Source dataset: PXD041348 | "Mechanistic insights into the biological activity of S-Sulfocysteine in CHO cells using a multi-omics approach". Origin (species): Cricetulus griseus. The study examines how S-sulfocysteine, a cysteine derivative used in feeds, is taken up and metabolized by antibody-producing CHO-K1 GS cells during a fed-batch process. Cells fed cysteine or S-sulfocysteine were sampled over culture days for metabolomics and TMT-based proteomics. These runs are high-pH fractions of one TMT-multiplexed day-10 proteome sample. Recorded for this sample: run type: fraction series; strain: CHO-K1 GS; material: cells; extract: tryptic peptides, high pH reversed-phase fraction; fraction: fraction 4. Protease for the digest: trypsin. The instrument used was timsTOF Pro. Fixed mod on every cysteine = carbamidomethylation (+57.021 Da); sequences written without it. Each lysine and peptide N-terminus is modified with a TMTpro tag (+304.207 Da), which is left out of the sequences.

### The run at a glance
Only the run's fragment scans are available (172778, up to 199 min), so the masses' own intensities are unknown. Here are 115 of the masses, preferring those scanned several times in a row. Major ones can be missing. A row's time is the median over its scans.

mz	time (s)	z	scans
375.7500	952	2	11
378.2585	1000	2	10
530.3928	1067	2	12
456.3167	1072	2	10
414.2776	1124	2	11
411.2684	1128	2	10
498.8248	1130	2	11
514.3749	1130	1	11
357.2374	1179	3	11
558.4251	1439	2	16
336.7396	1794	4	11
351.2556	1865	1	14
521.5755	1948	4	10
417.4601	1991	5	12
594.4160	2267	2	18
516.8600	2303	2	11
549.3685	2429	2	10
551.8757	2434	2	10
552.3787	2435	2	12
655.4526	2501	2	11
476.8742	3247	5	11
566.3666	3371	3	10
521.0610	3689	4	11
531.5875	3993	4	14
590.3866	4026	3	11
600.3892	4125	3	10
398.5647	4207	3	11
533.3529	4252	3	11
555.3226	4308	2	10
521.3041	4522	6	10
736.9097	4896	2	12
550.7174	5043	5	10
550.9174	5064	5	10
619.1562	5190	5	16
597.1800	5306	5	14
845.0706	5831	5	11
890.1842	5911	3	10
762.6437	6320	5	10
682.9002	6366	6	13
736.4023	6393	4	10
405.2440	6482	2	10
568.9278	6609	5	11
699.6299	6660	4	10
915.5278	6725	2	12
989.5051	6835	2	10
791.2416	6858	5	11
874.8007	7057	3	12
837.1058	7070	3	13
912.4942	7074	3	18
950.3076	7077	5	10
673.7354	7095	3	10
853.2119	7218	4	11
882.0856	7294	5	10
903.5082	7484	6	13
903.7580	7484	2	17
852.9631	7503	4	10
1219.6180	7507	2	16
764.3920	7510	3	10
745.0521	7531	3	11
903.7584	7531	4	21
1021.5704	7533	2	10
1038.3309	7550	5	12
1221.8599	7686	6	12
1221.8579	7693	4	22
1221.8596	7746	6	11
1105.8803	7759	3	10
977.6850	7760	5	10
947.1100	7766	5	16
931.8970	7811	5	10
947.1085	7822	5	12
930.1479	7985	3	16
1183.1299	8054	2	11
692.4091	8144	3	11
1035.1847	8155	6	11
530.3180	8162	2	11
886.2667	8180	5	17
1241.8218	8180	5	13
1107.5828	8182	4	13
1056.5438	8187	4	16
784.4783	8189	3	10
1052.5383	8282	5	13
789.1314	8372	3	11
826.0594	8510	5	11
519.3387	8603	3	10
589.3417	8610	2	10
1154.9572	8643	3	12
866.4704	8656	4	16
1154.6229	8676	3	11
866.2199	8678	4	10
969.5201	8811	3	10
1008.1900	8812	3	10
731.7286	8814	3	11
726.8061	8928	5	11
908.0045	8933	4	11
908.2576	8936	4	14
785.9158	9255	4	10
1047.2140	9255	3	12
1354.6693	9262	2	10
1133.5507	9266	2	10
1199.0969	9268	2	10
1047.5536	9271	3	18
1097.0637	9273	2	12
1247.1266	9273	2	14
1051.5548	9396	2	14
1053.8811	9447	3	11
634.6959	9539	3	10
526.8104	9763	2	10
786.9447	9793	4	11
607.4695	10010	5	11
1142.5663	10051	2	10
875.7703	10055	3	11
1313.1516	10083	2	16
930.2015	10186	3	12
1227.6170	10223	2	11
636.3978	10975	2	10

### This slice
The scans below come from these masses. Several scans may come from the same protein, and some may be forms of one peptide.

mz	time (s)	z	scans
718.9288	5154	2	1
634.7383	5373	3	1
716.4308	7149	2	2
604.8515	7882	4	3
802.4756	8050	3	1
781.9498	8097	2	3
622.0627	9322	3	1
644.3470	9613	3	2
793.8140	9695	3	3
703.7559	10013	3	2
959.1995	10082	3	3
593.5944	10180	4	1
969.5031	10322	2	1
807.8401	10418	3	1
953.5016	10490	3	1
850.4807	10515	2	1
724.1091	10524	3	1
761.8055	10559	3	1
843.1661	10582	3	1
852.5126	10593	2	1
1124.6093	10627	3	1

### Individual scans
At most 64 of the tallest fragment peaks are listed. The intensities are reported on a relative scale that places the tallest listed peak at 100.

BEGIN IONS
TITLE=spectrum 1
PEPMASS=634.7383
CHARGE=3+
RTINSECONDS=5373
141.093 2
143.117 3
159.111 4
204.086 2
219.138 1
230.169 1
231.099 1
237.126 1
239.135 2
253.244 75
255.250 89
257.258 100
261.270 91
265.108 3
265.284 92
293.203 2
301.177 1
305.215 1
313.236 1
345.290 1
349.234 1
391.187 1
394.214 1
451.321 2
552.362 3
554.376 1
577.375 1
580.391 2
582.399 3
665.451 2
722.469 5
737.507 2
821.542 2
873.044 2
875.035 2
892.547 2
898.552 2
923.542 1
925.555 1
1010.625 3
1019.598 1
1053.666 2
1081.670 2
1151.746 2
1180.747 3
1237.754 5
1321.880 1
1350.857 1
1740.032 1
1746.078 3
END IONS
What each peak is:
- y1, 451.321
- y2, 552.362
- y3, 665.451
- y4, 722.469
- y5, 821.542
- b1, 737.507
- b3, 1010.625
- b4, 1081.670
- b5, 1180.747
- b6, 1237.754
- b7, 1350.857
- a4, 1053.666
- intact tag, 305.215
Candidates:
1) KICAVGITK: 90%
Source protein: Exportin-2 (Cse1l, G3HES3)

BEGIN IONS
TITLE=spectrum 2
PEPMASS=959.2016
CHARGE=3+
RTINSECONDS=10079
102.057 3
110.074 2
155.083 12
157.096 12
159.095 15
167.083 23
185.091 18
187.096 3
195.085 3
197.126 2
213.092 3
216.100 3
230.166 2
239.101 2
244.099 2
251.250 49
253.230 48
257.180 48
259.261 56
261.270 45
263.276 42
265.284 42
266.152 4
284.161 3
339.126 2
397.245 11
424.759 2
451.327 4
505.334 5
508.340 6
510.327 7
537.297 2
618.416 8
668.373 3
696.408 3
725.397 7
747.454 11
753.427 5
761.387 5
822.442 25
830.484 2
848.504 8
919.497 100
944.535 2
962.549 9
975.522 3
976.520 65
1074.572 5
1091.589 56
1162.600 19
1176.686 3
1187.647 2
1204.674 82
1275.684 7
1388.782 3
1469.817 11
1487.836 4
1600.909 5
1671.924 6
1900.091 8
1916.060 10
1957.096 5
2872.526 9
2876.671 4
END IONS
What each peak is:
- y2, 508.340
- y3, 668.373
- y4, 725.397
- y5, 822.442
- y6, 919.497
- y7, 976.520
- y8, 1162.600
- y9, 1275.684
- y13, 1671.924
- b2, 505.334
- b3, 618.416
- b4, 747.454
- b5, 848.504
- b6, 962.549
- b7, 1091.589
- b8, 1204.674
- b11, 1487.836
- b12, 1600.909
- b14, 1900.091
- b15, 1957.096
- b5-18, 830.484
- b6-18, 944.535
- b7-17, 1074.572
- b8-17, 1187.647
- b11-18, 1469.817
- a8, 1176.686
- int GP, 155.083
- int PS-28, 157.096
- int PS-18, 167.083
- int PS, 185.091
- int TN, 216.100
- int PSV-18, 266.152
- int PSV, 284.161
- int IPSV, 397.245
- int PSVIL, 510.327
- int PSVILW, 696.408
Candidates:
1) SLLETNEIPSVILWGPPGCGK: 99%
Source protein: ATPase WRNIP1 (Wrnip1, A0A3L7HV89)

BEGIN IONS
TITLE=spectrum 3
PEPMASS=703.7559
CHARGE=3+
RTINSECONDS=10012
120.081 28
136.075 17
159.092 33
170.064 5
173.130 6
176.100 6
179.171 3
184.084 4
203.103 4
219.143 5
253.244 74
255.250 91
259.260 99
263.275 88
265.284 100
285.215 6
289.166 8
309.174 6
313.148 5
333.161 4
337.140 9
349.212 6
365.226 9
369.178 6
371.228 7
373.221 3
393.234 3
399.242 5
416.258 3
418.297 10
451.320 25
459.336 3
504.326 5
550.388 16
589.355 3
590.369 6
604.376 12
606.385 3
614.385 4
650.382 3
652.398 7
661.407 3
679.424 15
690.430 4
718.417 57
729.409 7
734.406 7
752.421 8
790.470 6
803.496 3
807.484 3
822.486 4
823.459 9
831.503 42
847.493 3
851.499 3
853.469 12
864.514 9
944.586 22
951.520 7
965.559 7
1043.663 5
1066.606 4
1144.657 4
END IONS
What each peak is:
- y1, 451.320
- y2, 550.388
- y3, 679.424
- y4, 807.484
- y5, 864.514
- y6, 965.559
- y7, 1066.606
- b1, 418.297
- b2, 604.376
- b3, 718.417
- b4, 831.503
- b5, 944.586
- b6, 1043.663
- y4-17, 790.470
- y5-17, 847.493
- a3, 690.430
- W immonium, 159.092
Candidates:
1) IWNLLVTTGQEVK: 99%
Source protein: Exportin-2 (Cse1l, G3HES3)

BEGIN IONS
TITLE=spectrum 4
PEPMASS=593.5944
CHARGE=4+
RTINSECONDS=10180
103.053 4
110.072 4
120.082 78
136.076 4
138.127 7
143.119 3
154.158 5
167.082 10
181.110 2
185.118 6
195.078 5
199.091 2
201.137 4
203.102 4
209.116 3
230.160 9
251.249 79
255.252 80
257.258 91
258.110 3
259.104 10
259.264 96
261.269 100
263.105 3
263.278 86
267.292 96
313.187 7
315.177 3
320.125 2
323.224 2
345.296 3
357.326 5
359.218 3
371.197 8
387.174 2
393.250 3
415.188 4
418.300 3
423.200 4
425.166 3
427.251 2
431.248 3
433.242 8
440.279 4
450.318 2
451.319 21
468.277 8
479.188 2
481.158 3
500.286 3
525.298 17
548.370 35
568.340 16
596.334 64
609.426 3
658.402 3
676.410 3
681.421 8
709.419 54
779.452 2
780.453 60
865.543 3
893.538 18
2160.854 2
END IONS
What each peak is:
- y1, 451.319
- y2, 548.370
- b1, 468.277
- b2, 525.298
- b3, 596.334
- b4, 709.419
- b5, 780.453
- b6, 893.538
- a1, 440.279
- a3, 568.340
- a4, 681.421
- a6, 865.543
- int ALQ, 313.187
- int FDG, 320.125
- F immonium, 120.082
- Y immonium, 136.076
Candidates:
1) YGALALQEIFDGIQPK: 99%
Source protein: Exportin-2 (Cse1l, G3HES3)

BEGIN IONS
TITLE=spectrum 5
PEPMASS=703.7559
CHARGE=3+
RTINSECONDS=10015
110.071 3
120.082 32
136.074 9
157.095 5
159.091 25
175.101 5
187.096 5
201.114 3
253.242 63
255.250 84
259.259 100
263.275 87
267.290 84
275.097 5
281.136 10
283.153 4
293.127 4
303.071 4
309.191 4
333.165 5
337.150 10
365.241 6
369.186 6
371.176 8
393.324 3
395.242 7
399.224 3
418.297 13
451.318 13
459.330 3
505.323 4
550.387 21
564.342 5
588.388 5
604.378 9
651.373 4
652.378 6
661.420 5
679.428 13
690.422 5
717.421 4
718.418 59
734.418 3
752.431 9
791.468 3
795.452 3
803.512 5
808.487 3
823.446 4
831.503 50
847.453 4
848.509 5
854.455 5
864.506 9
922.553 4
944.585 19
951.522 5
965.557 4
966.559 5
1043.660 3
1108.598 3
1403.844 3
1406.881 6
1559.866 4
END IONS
Same precursor as scan 3 and at about the same time. The peaks in common include that scan's b4, b5, b6, y1, y2, y3, y5 and y6.
What each peak is:
- y1, 451.318
- y2, 550.387
- y3, 679.428
- y5, 864.506
- y6, 965.557
- b1, 418.297
- b2, 604.378
- b3, 718.418
- b4, 831.503
- b5, 944.585
- b6, 1043.660
- b11, 1559.866
- y3-18, 661.420
- y4-18^2+, 395.242
- a3, 690.422
- a4, 803.512
- W immonium, 159.091
Candidates:
1) IWNLLVTTGQEVK: 99%
Source protein: Exportin-2 (Cse1l, G3HES3)

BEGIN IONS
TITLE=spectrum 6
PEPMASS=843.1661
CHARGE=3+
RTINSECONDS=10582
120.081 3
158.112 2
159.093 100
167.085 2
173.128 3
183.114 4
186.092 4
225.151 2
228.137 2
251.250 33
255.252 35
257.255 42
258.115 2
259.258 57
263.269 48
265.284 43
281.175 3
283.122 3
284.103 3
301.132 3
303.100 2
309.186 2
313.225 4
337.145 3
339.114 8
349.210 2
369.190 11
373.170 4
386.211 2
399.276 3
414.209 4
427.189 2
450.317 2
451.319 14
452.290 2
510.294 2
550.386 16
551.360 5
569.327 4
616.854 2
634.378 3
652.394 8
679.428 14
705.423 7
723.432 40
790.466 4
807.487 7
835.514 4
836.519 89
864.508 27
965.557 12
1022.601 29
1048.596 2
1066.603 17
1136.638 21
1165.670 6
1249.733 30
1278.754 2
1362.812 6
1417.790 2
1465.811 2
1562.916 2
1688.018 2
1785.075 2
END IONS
Compared with scan 3, the neutral mass is about 418.23 Da heavier. The peaks in common include scan 3's y1, y2, y3, y4, y5, y6 and y7. Moved by the same mass: that scan's b1 to 836.519 (b5 here), b2 to 1022.601 (b6 here), b3 to 1136.638 (b7 here), b4 to 1249.733 (b8 here), b5 to 1362.812 (b9 here).
What each peak is:
- y1, 451.319
- y2, 550.386
- y3, 679.428
- y4, 807.487
- y5, 864.508
- y6, 965.557
- y7, 1066.603
- y8, 1165.670
- y9, 1278.754
- b3, 652.394
- b4, 723.432
- b5, 836.519
- b6, 1022.601
- b7, 1136.638
- b8, 1249.733
- b9, 1362.812
- b11, 1562.916
- y4-17, 790.466
- y7-18, 1048.596
- b4-18, 705.423
- int IWN, 414.209
- F immonium, 120.081
- W immonium, 159.093
Candidates:
1) FVTAIWNLLVTTGQEVK: 99%
Source protein: Exportin-2 (Cse1l, G3HES3)

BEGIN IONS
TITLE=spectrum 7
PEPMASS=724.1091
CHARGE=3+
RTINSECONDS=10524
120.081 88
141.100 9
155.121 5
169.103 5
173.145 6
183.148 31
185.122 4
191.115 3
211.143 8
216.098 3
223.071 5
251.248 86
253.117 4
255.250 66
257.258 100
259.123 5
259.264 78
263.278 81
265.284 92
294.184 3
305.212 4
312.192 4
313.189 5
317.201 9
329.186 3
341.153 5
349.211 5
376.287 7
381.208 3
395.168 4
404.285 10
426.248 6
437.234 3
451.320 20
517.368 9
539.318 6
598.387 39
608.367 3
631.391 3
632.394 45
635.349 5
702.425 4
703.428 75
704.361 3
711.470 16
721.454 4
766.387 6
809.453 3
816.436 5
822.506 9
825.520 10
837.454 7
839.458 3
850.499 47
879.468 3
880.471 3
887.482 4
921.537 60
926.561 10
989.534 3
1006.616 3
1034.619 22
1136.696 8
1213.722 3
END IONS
What each peak is:
- y1, 451.320
- y2, 598.387
- y3, 711.470
- y4, 825.520
- y5, 926.561
- y7, 1136.696
- b1, 404.285
- b2, 517.368
- b3, 632.394
- b4, 703.428
- b5, 850.499
- b6, 921.537
- b7, 1034.619
- a1, 376.287
- a5, 822.506
- int PLT, 312.192
- int PLTNL, 539.318
- F immonium, 120.081
- intact tag, 305.212
Candidates:
1) VLDAFALPLTNLFK: 99%
Source protein: Exportin-2 (Cse1l, G3HES3)

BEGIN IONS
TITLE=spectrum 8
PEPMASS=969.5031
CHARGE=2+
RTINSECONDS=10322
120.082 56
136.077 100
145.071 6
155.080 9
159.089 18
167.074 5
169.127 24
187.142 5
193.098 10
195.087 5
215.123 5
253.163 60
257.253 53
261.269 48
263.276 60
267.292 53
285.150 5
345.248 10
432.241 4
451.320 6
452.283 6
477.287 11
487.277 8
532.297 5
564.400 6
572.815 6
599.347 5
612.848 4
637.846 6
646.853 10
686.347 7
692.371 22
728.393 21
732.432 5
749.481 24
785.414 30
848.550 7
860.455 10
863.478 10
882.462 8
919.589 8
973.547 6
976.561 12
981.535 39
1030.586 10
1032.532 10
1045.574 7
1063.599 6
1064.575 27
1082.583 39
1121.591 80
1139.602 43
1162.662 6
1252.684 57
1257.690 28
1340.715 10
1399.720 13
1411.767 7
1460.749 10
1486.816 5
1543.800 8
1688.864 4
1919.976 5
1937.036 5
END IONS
What each peak is:
- b1, 452.283
- b2, 599.347
- b3, 728.393
- b4, 785.414
- b5, 882.462
- b6, 981.535
- b7, 1082.583
- b8, 1139.602
- b9, 1252.684
- b12, 1543.800
- b7-18, 1064.575
- b8-18, 1121.591
- b13-18, 1688.864
- int GP, 155.080
- F immonium, 120.082
- Y immonium, 136.077
Candidates:
1) FFEGPVTGIFSGYVN: 99%
Source protein: Exportin-2 (Cse1l, G3HES3)

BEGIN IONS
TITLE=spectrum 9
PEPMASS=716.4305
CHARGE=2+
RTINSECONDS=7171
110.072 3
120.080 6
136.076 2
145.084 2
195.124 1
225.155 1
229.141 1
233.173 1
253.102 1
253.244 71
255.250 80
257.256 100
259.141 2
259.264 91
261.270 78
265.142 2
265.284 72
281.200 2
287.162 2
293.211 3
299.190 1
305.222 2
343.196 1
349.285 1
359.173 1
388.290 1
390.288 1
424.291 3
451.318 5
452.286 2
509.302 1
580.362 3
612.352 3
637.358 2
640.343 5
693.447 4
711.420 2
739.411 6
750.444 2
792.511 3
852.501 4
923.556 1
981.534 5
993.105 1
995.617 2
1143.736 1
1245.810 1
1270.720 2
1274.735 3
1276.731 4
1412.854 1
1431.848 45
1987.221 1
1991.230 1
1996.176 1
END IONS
What each peak is:
- y1, 451.318
- y2, 580.362
- y3, 693.447
- y4, 792.511
- y5, 923.556
- b1, 452.286
- b2, 509.302
- b3, 640.343
- b4, 739.411
- b5, 852.501
- b6, 981.534
- a1, 424.291
- a3, 612.352
- a4, 711.420
- precursor, 1431.848
- F immonium, 120.080
Candidates:
1) FGMVLEK: 85%
Source protein: Exportin-2 (Cse1l, G3HES3)

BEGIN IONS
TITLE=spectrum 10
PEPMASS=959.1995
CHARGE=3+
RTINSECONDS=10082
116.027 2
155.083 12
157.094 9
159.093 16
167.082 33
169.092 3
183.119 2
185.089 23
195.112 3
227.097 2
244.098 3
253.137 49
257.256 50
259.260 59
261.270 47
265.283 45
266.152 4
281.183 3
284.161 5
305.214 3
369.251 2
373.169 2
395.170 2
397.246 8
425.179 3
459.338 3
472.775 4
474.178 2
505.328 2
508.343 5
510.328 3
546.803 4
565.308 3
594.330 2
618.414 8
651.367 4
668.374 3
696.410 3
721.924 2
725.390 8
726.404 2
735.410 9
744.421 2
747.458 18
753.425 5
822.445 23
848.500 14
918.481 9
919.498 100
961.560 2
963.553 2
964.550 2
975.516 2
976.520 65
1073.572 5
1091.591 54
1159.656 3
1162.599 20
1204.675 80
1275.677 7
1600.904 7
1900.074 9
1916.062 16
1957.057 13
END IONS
Same precursor as scan 2 and at about the same time. Shared peaks include that scan's y2, y3, y4, y5, y6, y7, y8 and y9.
What each peak is:
- y2, 508.343
- y3, 668.374
- y4, 725.390
- y5, 822.445
- y6, 919.498
- y7, 976.520
- y8, 1162.599
- y9, 1275.677
- y11^2+, 744.421
- b2, 505.328
- b3, 618.414
- b4, 747.458
- b5, 848.500
- b7, 1091.591
- b8, 1204.675
- b12, 1600.904
- b14, 1900.074
- b7-18, 1073.572
- int GP, 155.083
- int PP, 195.112
- int PSV-18, 266.152
- int PSV, 284.161
- int IPSV, 397.246
- int PSVIL, 510.328
- int PSVILW, 696.410
- W immonium, 159.093
- intact tag, 305.214
Candidates:
1) SLLETNEIPSVILWGPPGCGK: 99%
Source protein: ATPase WRNIP1 (Wrnip1, A0A3L7HV89)

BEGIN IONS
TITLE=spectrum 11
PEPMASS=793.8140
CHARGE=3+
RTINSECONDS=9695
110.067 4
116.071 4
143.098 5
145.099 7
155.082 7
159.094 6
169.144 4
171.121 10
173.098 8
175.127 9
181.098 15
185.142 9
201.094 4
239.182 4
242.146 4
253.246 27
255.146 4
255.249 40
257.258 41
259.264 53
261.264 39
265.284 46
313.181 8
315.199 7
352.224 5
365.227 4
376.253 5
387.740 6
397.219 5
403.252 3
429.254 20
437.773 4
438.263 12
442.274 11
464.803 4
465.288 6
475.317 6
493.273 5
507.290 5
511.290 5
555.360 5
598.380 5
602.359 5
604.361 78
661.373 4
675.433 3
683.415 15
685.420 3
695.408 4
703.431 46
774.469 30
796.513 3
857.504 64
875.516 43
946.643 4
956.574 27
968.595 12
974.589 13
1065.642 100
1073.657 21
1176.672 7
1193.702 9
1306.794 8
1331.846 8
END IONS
What each peak is:
- y4, 442.274
- y5, 555.360
- y6, 683.415
- y7, 796.513
- y9, 968.595
- y10, 1065.642
- y11, 1193.702
- y12, 1306.794
- b1, 376.253
- b2, 475.317
- b3, 604.361
- b4, 703.431
- b5, 774.469
- b6, 875.516
- b7, 974.589
- b8, 1073.657
- y2-17, 255.146
- y11-17, 1176.672
- b4-18, 685.420
- b6-18, 857.504
- b7-18, 956.574
- a4, 675.433
- int PTALQ, 511.290
Candidates:
1) AVEVATVVIQPTALQLAVPR: 99%
Source protein: Prostaglandin F2 receptor negative regulator (Ptgfrn, A0A9J7J584)

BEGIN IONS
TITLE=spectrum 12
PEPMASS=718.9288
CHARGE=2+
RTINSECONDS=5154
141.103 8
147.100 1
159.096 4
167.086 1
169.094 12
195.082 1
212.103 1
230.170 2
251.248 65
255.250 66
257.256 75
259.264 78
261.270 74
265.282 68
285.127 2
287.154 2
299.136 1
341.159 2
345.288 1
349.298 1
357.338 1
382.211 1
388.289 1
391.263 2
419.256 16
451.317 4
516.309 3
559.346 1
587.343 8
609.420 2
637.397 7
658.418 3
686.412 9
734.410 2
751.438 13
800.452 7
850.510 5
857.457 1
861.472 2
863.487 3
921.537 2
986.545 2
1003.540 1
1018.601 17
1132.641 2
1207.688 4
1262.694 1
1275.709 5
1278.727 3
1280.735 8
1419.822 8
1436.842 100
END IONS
What each peak is:
- y1, 451.317
- y2, 637.397
- y3, 751.438
- y4, 850.510
- y5, 921.537
- y6, 1018.601
- b1, 419.256
- b2, 516.309
- b3, 587.343
- b4, 686.412
- b5, 800.452
- b6, 986.545
- y3-17, 734.410
- a1, 391.263
- a3, 559.346
- a4, 658.418
- precursor, 1436.842
Candidates:
1) NPAVNWK: 90%
Source protein: Exportin-2 (Cse1l, G3HES3)

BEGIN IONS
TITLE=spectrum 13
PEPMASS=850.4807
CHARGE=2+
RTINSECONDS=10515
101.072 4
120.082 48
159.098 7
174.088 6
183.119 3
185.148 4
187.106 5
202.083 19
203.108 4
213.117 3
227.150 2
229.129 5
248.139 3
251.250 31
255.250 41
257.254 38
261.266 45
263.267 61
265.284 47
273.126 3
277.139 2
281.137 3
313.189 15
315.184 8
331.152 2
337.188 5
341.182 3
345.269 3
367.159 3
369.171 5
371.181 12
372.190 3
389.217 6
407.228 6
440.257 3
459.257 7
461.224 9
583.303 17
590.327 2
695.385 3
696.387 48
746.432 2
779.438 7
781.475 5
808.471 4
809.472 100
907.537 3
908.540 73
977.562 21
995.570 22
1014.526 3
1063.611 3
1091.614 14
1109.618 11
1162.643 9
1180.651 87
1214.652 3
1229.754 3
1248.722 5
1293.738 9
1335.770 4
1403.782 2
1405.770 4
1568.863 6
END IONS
What each peak is:
- y3, 407.228
- b2, 583.303
- b3, 696.387
- b4, 809.472
- b5, 908.540
- b6, 995.570
- b7, 1109.618
- b8, 1180.651
- b9, 1293.738
- b11, 1568.863
- y3-18, 389.217
- b6-18, 977.562
- b7-18, 1091.614
- b8-18, 1162.643
- b10-18, 1403.782
- a4, 781.475
- int SN-28, 174.088
- int VS, 187.106
- int SN, 202.083
- int AIQ, 313.189
- int VSNA, 372.190
- Q immonium, 101.072
- F immonium, 120.082
Candidates:
1) YDLLVSNAIQFL: 99%
Source protein: Exportin-2 (Cse1l, G3HES3)

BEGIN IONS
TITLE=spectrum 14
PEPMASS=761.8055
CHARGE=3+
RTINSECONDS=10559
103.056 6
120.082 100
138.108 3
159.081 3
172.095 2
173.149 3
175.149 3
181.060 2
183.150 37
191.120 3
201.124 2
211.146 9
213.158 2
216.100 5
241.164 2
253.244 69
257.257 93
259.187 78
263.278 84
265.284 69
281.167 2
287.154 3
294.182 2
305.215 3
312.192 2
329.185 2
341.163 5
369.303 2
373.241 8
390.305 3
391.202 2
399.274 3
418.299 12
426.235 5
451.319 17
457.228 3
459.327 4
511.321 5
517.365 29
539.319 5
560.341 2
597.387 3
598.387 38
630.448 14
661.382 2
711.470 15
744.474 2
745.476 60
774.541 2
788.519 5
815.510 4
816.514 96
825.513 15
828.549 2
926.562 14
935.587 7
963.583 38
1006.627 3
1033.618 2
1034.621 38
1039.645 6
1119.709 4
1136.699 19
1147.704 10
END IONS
Against scan 7, the neutral mass is about 113.09 Da heavier. The peaks in common include that scan's y1, y2, y3, y4, y5 and y7. Shifted by that mass: scan 7's b1 to 517.365 (b2 here), b2 to 630.448 (b3 here), b3 to 745.476 (b4 here), b4 to 816.514 (b5 here), b5 to 963.583 (b6 here).
What each peak is:
- y1, 451.319
- y2, 598.387
- y3, 711.470
- y4, 825.513
- y5, 926.562
- y6, 1039.645
- y7, 1136.699
- b1, 418.299
- b2, 517.365
- b3, 630.448
- b4, 745.476
- b5, 816.514
- b6, 963.583
- b7, 1034.621
- b8, 1147.704
- y6-18^2+, 511.321
- y7-17^2+, 560.341
- a1, 390.305
- a5, 788.519
- a6, 935.587
- a7, 1006.627
- a8, 1119.709
- int VL, 213.158
- int PLT-18, 294.182
- int PLT, 312.192
- int PLTN, 426.235
- int PLTNL, 539.319
- F immonium, 120.082
- intact tag, 305.215
Candidates:
1) LVLDAFALPLTNLFK: 99%
Source protein: Exportin-2 (Cse1l, G3HES3)

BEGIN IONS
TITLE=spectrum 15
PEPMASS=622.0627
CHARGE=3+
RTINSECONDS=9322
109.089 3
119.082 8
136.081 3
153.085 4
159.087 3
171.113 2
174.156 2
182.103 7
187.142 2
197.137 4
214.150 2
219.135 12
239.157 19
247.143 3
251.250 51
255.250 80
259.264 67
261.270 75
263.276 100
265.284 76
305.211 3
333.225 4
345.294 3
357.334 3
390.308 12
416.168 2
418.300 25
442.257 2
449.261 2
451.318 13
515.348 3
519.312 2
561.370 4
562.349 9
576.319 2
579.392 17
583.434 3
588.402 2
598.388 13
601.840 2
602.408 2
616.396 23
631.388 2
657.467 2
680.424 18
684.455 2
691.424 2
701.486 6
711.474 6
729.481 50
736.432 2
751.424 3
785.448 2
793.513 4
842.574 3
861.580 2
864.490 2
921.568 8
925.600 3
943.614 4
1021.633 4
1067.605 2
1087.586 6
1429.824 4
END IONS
What each peak is:
- y1, 451.318
- y3, 680.424
- y4, 793.513
- y5, 921.568
- b1, 418.300
- b2, 515.348
- b3, 616.396
- b4, 729.481
- b5, 842.574
- b6, 943.614
- y2-18, 561.370
- y2-17, 562.349
- b3-18, 598.388
- b4-18, 711.474
- b6-18, 925.600
- a1, 390.308
- a3, 588.402
- a4, 701.486
Candidates:
1) IPTLITQLTQK: 99%
Source protein: Exportin-2 (Cse1l, G3HES3)

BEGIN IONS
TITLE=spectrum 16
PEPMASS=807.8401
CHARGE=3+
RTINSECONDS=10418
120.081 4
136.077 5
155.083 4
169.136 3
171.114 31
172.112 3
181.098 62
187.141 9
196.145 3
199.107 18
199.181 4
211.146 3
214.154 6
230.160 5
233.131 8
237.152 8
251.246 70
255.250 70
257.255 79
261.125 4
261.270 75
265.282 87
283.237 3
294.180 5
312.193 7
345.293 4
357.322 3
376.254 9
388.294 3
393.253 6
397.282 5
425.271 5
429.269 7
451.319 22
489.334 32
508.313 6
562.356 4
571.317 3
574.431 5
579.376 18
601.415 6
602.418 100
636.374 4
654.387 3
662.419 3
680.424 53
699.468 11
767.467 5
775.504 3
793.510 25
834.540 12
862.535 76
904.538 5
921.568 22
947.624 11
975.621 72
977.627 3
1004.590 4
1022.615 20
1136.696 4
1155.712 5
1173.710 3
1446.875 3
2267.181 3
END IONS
Compared with scan 15, this peptide measures about 557.33 Da heavier. Recurring here: scan 15's y1, y3, y4 and y5. Shifted by that mass: scan 15's b1 to 975.621 (b6 here), b3 to 1173.710 (b8 here).
What each peak is:
- y1, 451.319
- y2, 579.376
- y3, 680.424
- y4, 793.510
- y5, 921.568
- y6, 1022.615
- y10, 1446.875
- b1, 376.254
- b2, 489.334
- b3, 602.418
- b4, 699.468
- b5, 862.535
- b6, 975.621
- b8, 1173.710
- y2-17, 562.356
- y3-18, 662.419
- y4-18, 775.504
- y5-17, 904.538
- b8-18, 1155.712
- a5, 834.540
- a6, 947.624
- int PT-28, 171.114
- int PT-18, 181.098
- int PT, 199.107
- int PY, 261.125
- int IPT-18, 294.180
- int IPT, 312.193
- int TLIT, 429.269
- Y immonium, 136.077
Candidates:
1) AIIPYIPTLITQLTQK: 99%
Source protein: Exportin-2 (Cse1l, G3HES3)

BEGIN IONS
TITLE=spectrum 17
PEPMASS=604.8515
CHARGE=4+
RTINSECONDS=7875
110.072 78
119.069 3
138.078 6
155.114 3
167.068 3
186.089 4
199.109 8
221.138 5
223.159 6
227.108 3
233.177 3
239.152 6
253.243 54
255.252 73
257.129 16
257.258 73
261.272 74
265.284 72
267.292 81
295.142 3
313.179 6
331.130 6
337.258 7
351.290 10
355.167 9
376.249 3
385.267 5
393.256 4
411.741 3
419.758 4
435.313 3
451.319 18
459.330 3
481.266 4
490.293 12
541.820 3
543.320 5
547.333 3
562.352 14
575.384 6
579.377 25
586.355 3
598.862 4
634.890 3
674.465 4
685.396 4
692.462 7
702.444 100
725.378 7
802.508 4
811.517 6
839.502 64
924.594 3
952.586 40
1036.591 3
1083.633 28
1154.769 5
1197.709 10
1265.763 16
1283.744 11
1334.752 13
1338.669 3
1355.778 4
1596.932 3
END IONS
What each peak is:
- y1, 451.319
- y2, 579.377
- y3, 692.462
- b1, 376.249
- b2, 490.293
- b4, 702.444
- b5, 839.502
- b6, 952.586
- b7, 1083.633
- b8^2+, 598.862
- b9, 1283.744
- y2-17, 562.352
- y4-18, 802.508
- b3-17, 586.355
- b5-17^2+, 411.741
- a3, 575.384
- a6, 924.594
- H immonium, 110.072
Candidates:
1) ANIVHLMLSSPEQIQK: 99%
Source protein: Exportin-2 (Cse1l, G3HES3)

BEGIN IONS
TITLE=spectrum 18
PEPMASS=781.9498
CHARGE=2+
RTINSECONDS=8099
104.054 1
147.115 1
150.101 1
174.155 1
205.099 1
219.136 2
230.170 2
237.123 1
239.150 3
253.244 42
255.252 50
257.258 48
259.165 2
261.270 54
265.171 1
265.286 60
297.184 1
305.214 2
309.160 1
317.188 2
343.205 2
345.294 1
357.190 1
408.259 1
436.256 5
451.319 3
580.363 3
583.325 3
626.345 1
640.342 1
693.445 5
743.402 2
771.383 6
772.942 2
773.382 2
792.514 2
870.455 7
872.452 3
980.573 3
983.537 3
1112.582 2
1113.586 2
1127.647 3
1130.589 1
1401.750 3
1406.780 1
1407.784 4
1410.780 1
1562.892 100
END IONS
Compared with scan 9, the neutral mass is about 131.04 Da heavier. Recurring here: that scan's y1, y2, y3 and y4. Shifted by that mass: that scan's b1 to 583.325 (b2 here), b2 to 640.342 (b3 here), b3 to 771.383 (b4 here), b4 to 870.455 (b5 here), b5 to 983.537 (b6 here).
What each peak is:
- y1, 451.319
- y2, 580.363
- y3, 693.445
- y4, 792.514
- y6, 980.573
- y7, 1127.647
- b1, 436.256
- b2, 583.325
- b3, 640.342
- b4, 771.383
- b5, 870.455
- b6, 983.537
- b7, 1112.582
- a1, 408.259
- precursor-18^2+, 772.942
- precursor, 1562.892
- M immonium, 104.054
- intact tag, 305.214
- b7 isotope, 1113.586
Candidates:
1) MFGMVLEK: 90%
Source protein: Exportin-2 (Cse1l, G3HES3)

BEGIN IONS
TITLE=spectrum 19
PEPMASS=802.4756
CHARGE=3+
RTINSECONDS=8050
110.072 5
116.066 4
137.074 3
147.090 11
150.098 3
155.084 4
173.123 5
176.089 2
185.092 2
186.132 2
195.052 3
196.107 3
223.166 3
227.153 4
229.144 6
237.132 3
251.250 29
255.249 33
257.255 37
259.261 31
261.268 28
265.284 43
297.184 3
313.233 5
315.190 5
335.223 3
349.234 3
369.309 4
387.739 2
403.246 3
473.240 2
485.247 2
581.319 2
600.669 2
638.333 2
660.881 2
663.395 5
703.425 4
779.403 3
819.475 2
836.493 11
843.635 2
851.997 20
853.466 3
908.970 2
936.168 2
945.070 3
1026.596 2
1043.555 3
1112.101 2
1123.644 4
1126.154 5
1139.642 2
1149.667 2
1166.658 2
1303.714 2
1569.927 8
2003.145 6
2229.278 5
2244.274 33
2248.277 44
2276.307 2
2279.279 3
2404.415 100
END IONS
What each peak is:
- y8, 836.493
- y11, 1166.658
- y17^2+, 851.997
- b4, 703.425
- b13, 1569.927
- y8-17, 819.475
- y13-17, 1303.714
Candidates:
1) VLADALVVGPSSRPPPGLSLR: 60%
Source protein: Prostaglandin F2 receptor negative regulator (Ptgfrn, A0A9J7J584), if the peptide is right

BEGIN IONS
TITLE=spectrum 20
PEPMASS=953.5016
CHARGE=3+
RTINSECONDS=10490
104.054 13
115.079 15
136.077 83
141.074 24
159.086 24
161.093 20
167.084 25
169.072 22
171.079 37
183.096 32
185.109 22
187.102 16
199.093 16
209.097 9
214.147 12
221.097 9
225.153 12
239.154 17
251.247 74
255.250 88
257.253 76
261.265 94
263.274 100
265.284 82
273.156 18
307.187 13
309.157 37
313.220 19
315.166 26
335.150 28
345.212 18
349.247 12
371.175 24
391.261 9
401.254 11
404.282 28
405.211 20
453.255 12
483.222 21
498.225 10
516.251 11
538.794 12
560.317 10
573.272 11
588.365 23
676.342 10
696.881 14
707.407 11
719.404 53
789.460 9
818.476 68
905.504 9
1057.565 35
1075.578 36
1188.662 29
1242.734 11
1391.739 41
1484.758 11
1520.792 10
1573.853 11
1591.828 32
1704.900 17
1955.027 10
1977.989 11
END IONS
What each peak is:
- y2, 161.093
- b1, 404.282
- b3, 588.365
- b4, 719.404
- b5, 818.476
- b6, 905.504
- b11, 1391.739
- b12, 1520.792
- b13, 1591.828
- b14, 1704.900
- b8-18, 1075.578
- b9-18, 1188.662
- int SLN, 315.166
- int LQY, 405.211
- M immonium, 104.054
- Y immonium, 136.077
Candidates:
1) VPSMVSTSLNAEALQYLQGYLQAA: 90%
Source protein: Exportin-2 (Cse1l, G3HES3)

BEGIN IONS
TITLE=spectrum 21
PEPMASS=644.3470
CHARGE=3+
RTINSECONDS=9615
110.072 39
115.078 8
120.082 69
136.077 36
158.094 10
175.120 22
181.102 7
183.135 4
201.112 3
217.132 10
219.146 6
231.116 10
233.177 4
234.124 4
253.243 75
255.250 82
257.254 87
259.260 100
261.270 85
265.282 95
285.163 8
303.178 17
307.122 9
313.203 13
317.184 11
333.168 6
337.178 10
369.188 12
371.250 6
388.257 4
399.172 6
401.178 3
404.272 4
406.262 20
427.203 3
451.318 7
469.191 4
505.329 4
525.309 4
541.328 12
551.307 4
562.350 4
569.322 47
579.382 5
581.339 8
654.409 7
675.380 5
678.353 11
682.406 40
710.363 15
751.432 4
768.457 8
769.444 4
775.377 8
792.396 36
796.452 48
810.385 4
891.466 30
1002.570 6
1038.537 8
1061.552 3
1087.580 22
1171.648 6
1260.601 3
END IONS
What each peak is:
- y1, 175.120
- y2, 303.178
- y5, 678.353
- y6, 792.396
- y7, 891.466
- y8, 1038.537
- b1, 406.262
- b2, 569.322
- b3, 682.406
- b4, 796.452
- y1-17, 158.094
- y3-17, 401.178
- y6-17, 775.377
- b2-18, 551.307
- a2, 541.328
- a3, 654.409
- a4, 768.457
- F immonium, 120.082
- Y immonium, 136.077
Candidates:
1) TYINPFVNFLDQR: 99%
Source protein: Protein transport protein Sec24A isoform X3 (Sec24a, A0A8C2MUY0)

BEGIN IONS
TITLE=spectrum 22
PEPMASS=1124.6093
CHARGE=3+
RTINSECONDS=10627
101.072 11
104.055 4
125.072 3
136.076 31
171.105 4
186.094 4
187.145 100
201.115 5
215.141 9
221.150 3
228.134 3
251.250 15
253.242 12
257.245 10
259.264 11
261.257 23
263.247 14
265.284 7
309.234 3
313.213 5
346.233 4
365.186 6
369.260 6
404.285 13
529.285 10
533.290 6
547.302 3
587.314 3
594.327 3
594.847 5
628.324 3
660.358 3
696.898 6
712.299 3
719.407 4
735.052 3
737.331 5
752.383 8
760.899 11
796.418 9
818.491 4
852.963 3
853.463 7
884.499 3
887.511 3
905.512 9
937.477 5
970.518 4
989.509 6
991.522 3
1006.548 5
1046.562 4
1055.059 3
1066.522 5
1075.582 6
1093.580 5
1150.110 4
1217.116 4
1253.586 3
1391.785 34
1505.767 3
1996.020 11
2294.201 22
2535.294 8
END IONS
Against scan 20, this peptide measures about 513.32 Da heavier. The peaks in common include scan 20's b1, b4, b5 and b6.
What each peak is:
- y3, 346.233
- b1, 404.285
- b4, 719.407
- b5, 818.491
- b6, 905.512
- b7, 1006.548
- b8, 1093.580
- b16, 1996.020
- b19, 2294.201
- b6-18, 887.511
- b8-18, 1075.582
- Q immonium, 101.072
- M immonium, 104.055
- Y immonium, 136.076
Candidates:
1) VPSMVSTSLNAEALQYLQGYLQAASVTLL: 90%
Source protein: Exportin-2 (Cse1l, G3HES3)

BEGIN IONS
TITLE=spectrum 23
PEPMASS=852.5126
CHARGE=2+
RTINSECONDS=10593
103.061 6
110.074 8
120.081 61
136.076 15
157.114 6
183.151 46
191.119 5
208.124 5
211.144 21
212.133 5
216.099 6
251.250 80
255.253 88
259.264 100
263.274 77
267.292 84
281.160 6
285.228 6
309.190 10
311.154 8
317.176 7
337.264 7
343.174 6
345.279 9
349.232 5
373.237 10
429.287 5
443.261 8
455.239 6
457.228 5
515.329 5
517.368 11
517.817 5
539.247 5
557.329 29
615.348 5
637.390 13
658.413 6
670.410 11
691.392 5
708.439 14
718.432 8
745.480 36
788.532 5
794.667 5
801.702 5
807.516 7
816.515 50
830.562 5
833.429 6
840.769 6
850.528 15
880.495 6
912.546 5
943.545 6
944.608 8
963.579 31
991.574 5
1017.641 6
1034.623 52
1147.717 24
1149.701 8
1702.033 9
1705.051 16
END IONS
Relative to scan 14, this peptide measures about 579.38 Da lighter. The peaks in common include that scan's b2, b4, b5, b6, b7 and b8. Shifted by that mass: scan 14's y7 to 557.329 (y5 here).
What each peak is:
- y5, 557.329
- y6, 670.410
- b2, 517.368
- b4, 745.480
- b5, 816.515
- b6, 963.579
- b7, 1034.623
- b8, 1147.717
- F immonium, 120.081
Candidates:
1) LVLDAFALPLTNL: 99%
Source protein: Exportin-2 (Cse1l, G3HES3)

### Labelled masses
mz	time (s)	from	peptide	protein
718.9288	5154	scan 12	NPAVNWK	Cse1l
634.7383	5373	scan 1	KICAVGITK	Cse1l
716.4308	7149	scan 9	FGMVLEK	Cse1l
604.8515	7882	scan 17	ANIVHLMLSSPEQIQK	Cse1l
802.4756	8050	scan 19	VLADALVVGPSSRPPPGLSLR (uncertain)	Ptgfrn, if the peptide is right
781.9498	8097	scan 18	MFGMVLEK	Cse1l
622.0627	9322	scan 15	IPTLITQLTQK	Cse1l
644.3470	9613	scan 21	TYINPFVNFLDQR	Sec24a
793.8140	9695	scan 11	AVEVATVVIQPTALQLAVPR	Ptgfrn
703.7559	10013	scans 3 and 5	IWNLLVTTGQEVK	Cse1l
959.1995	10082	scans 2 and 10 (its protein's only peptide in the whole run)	SLLETNEIPSVILWGPPGCGK	Wrnip1 (rests on one peptide)
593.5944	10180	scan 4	YGALALQEIFDGIQPK	Cse1l
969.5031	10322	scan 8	FFEGPVTGIFSGYVN	Cse1l
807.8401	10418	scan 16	AIIPYIPTLITQLTQK	Cse1l
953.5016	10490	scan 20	VPSMVSTSLNAEALQYLQGYLQAA	Cse1l
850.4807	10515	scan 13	YDLLVSNAIQFL	Cse1l
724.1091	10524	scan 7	VLDAFALPLTNLFK	Cse1l
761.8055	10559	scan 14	LVLDAFALPLTNLFK	Cse1l
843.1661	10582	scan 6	FVTAIWNLLVTTGQEVK	Cse1l
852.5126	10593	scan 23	LVLDAFALPLTNL	Cse1l
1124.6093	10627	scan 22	VPSMVSTSLNAEALQYLQGYLQAASVTLL	Cse1l

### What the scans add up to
- Scans 1, 3, 4, 5, 6, 7, 8, 9, 12, 13, 14, 15, 16, 17, 18, 20, 22 and 23: 17 peptides of Exportin-2 (Cse1l, G3HES3). These scans cover residues 94-109, 175-189, 293-321, 396-410, 419-425, 586-601, 801-824, 840-848 and 943-971 of its 971 residues.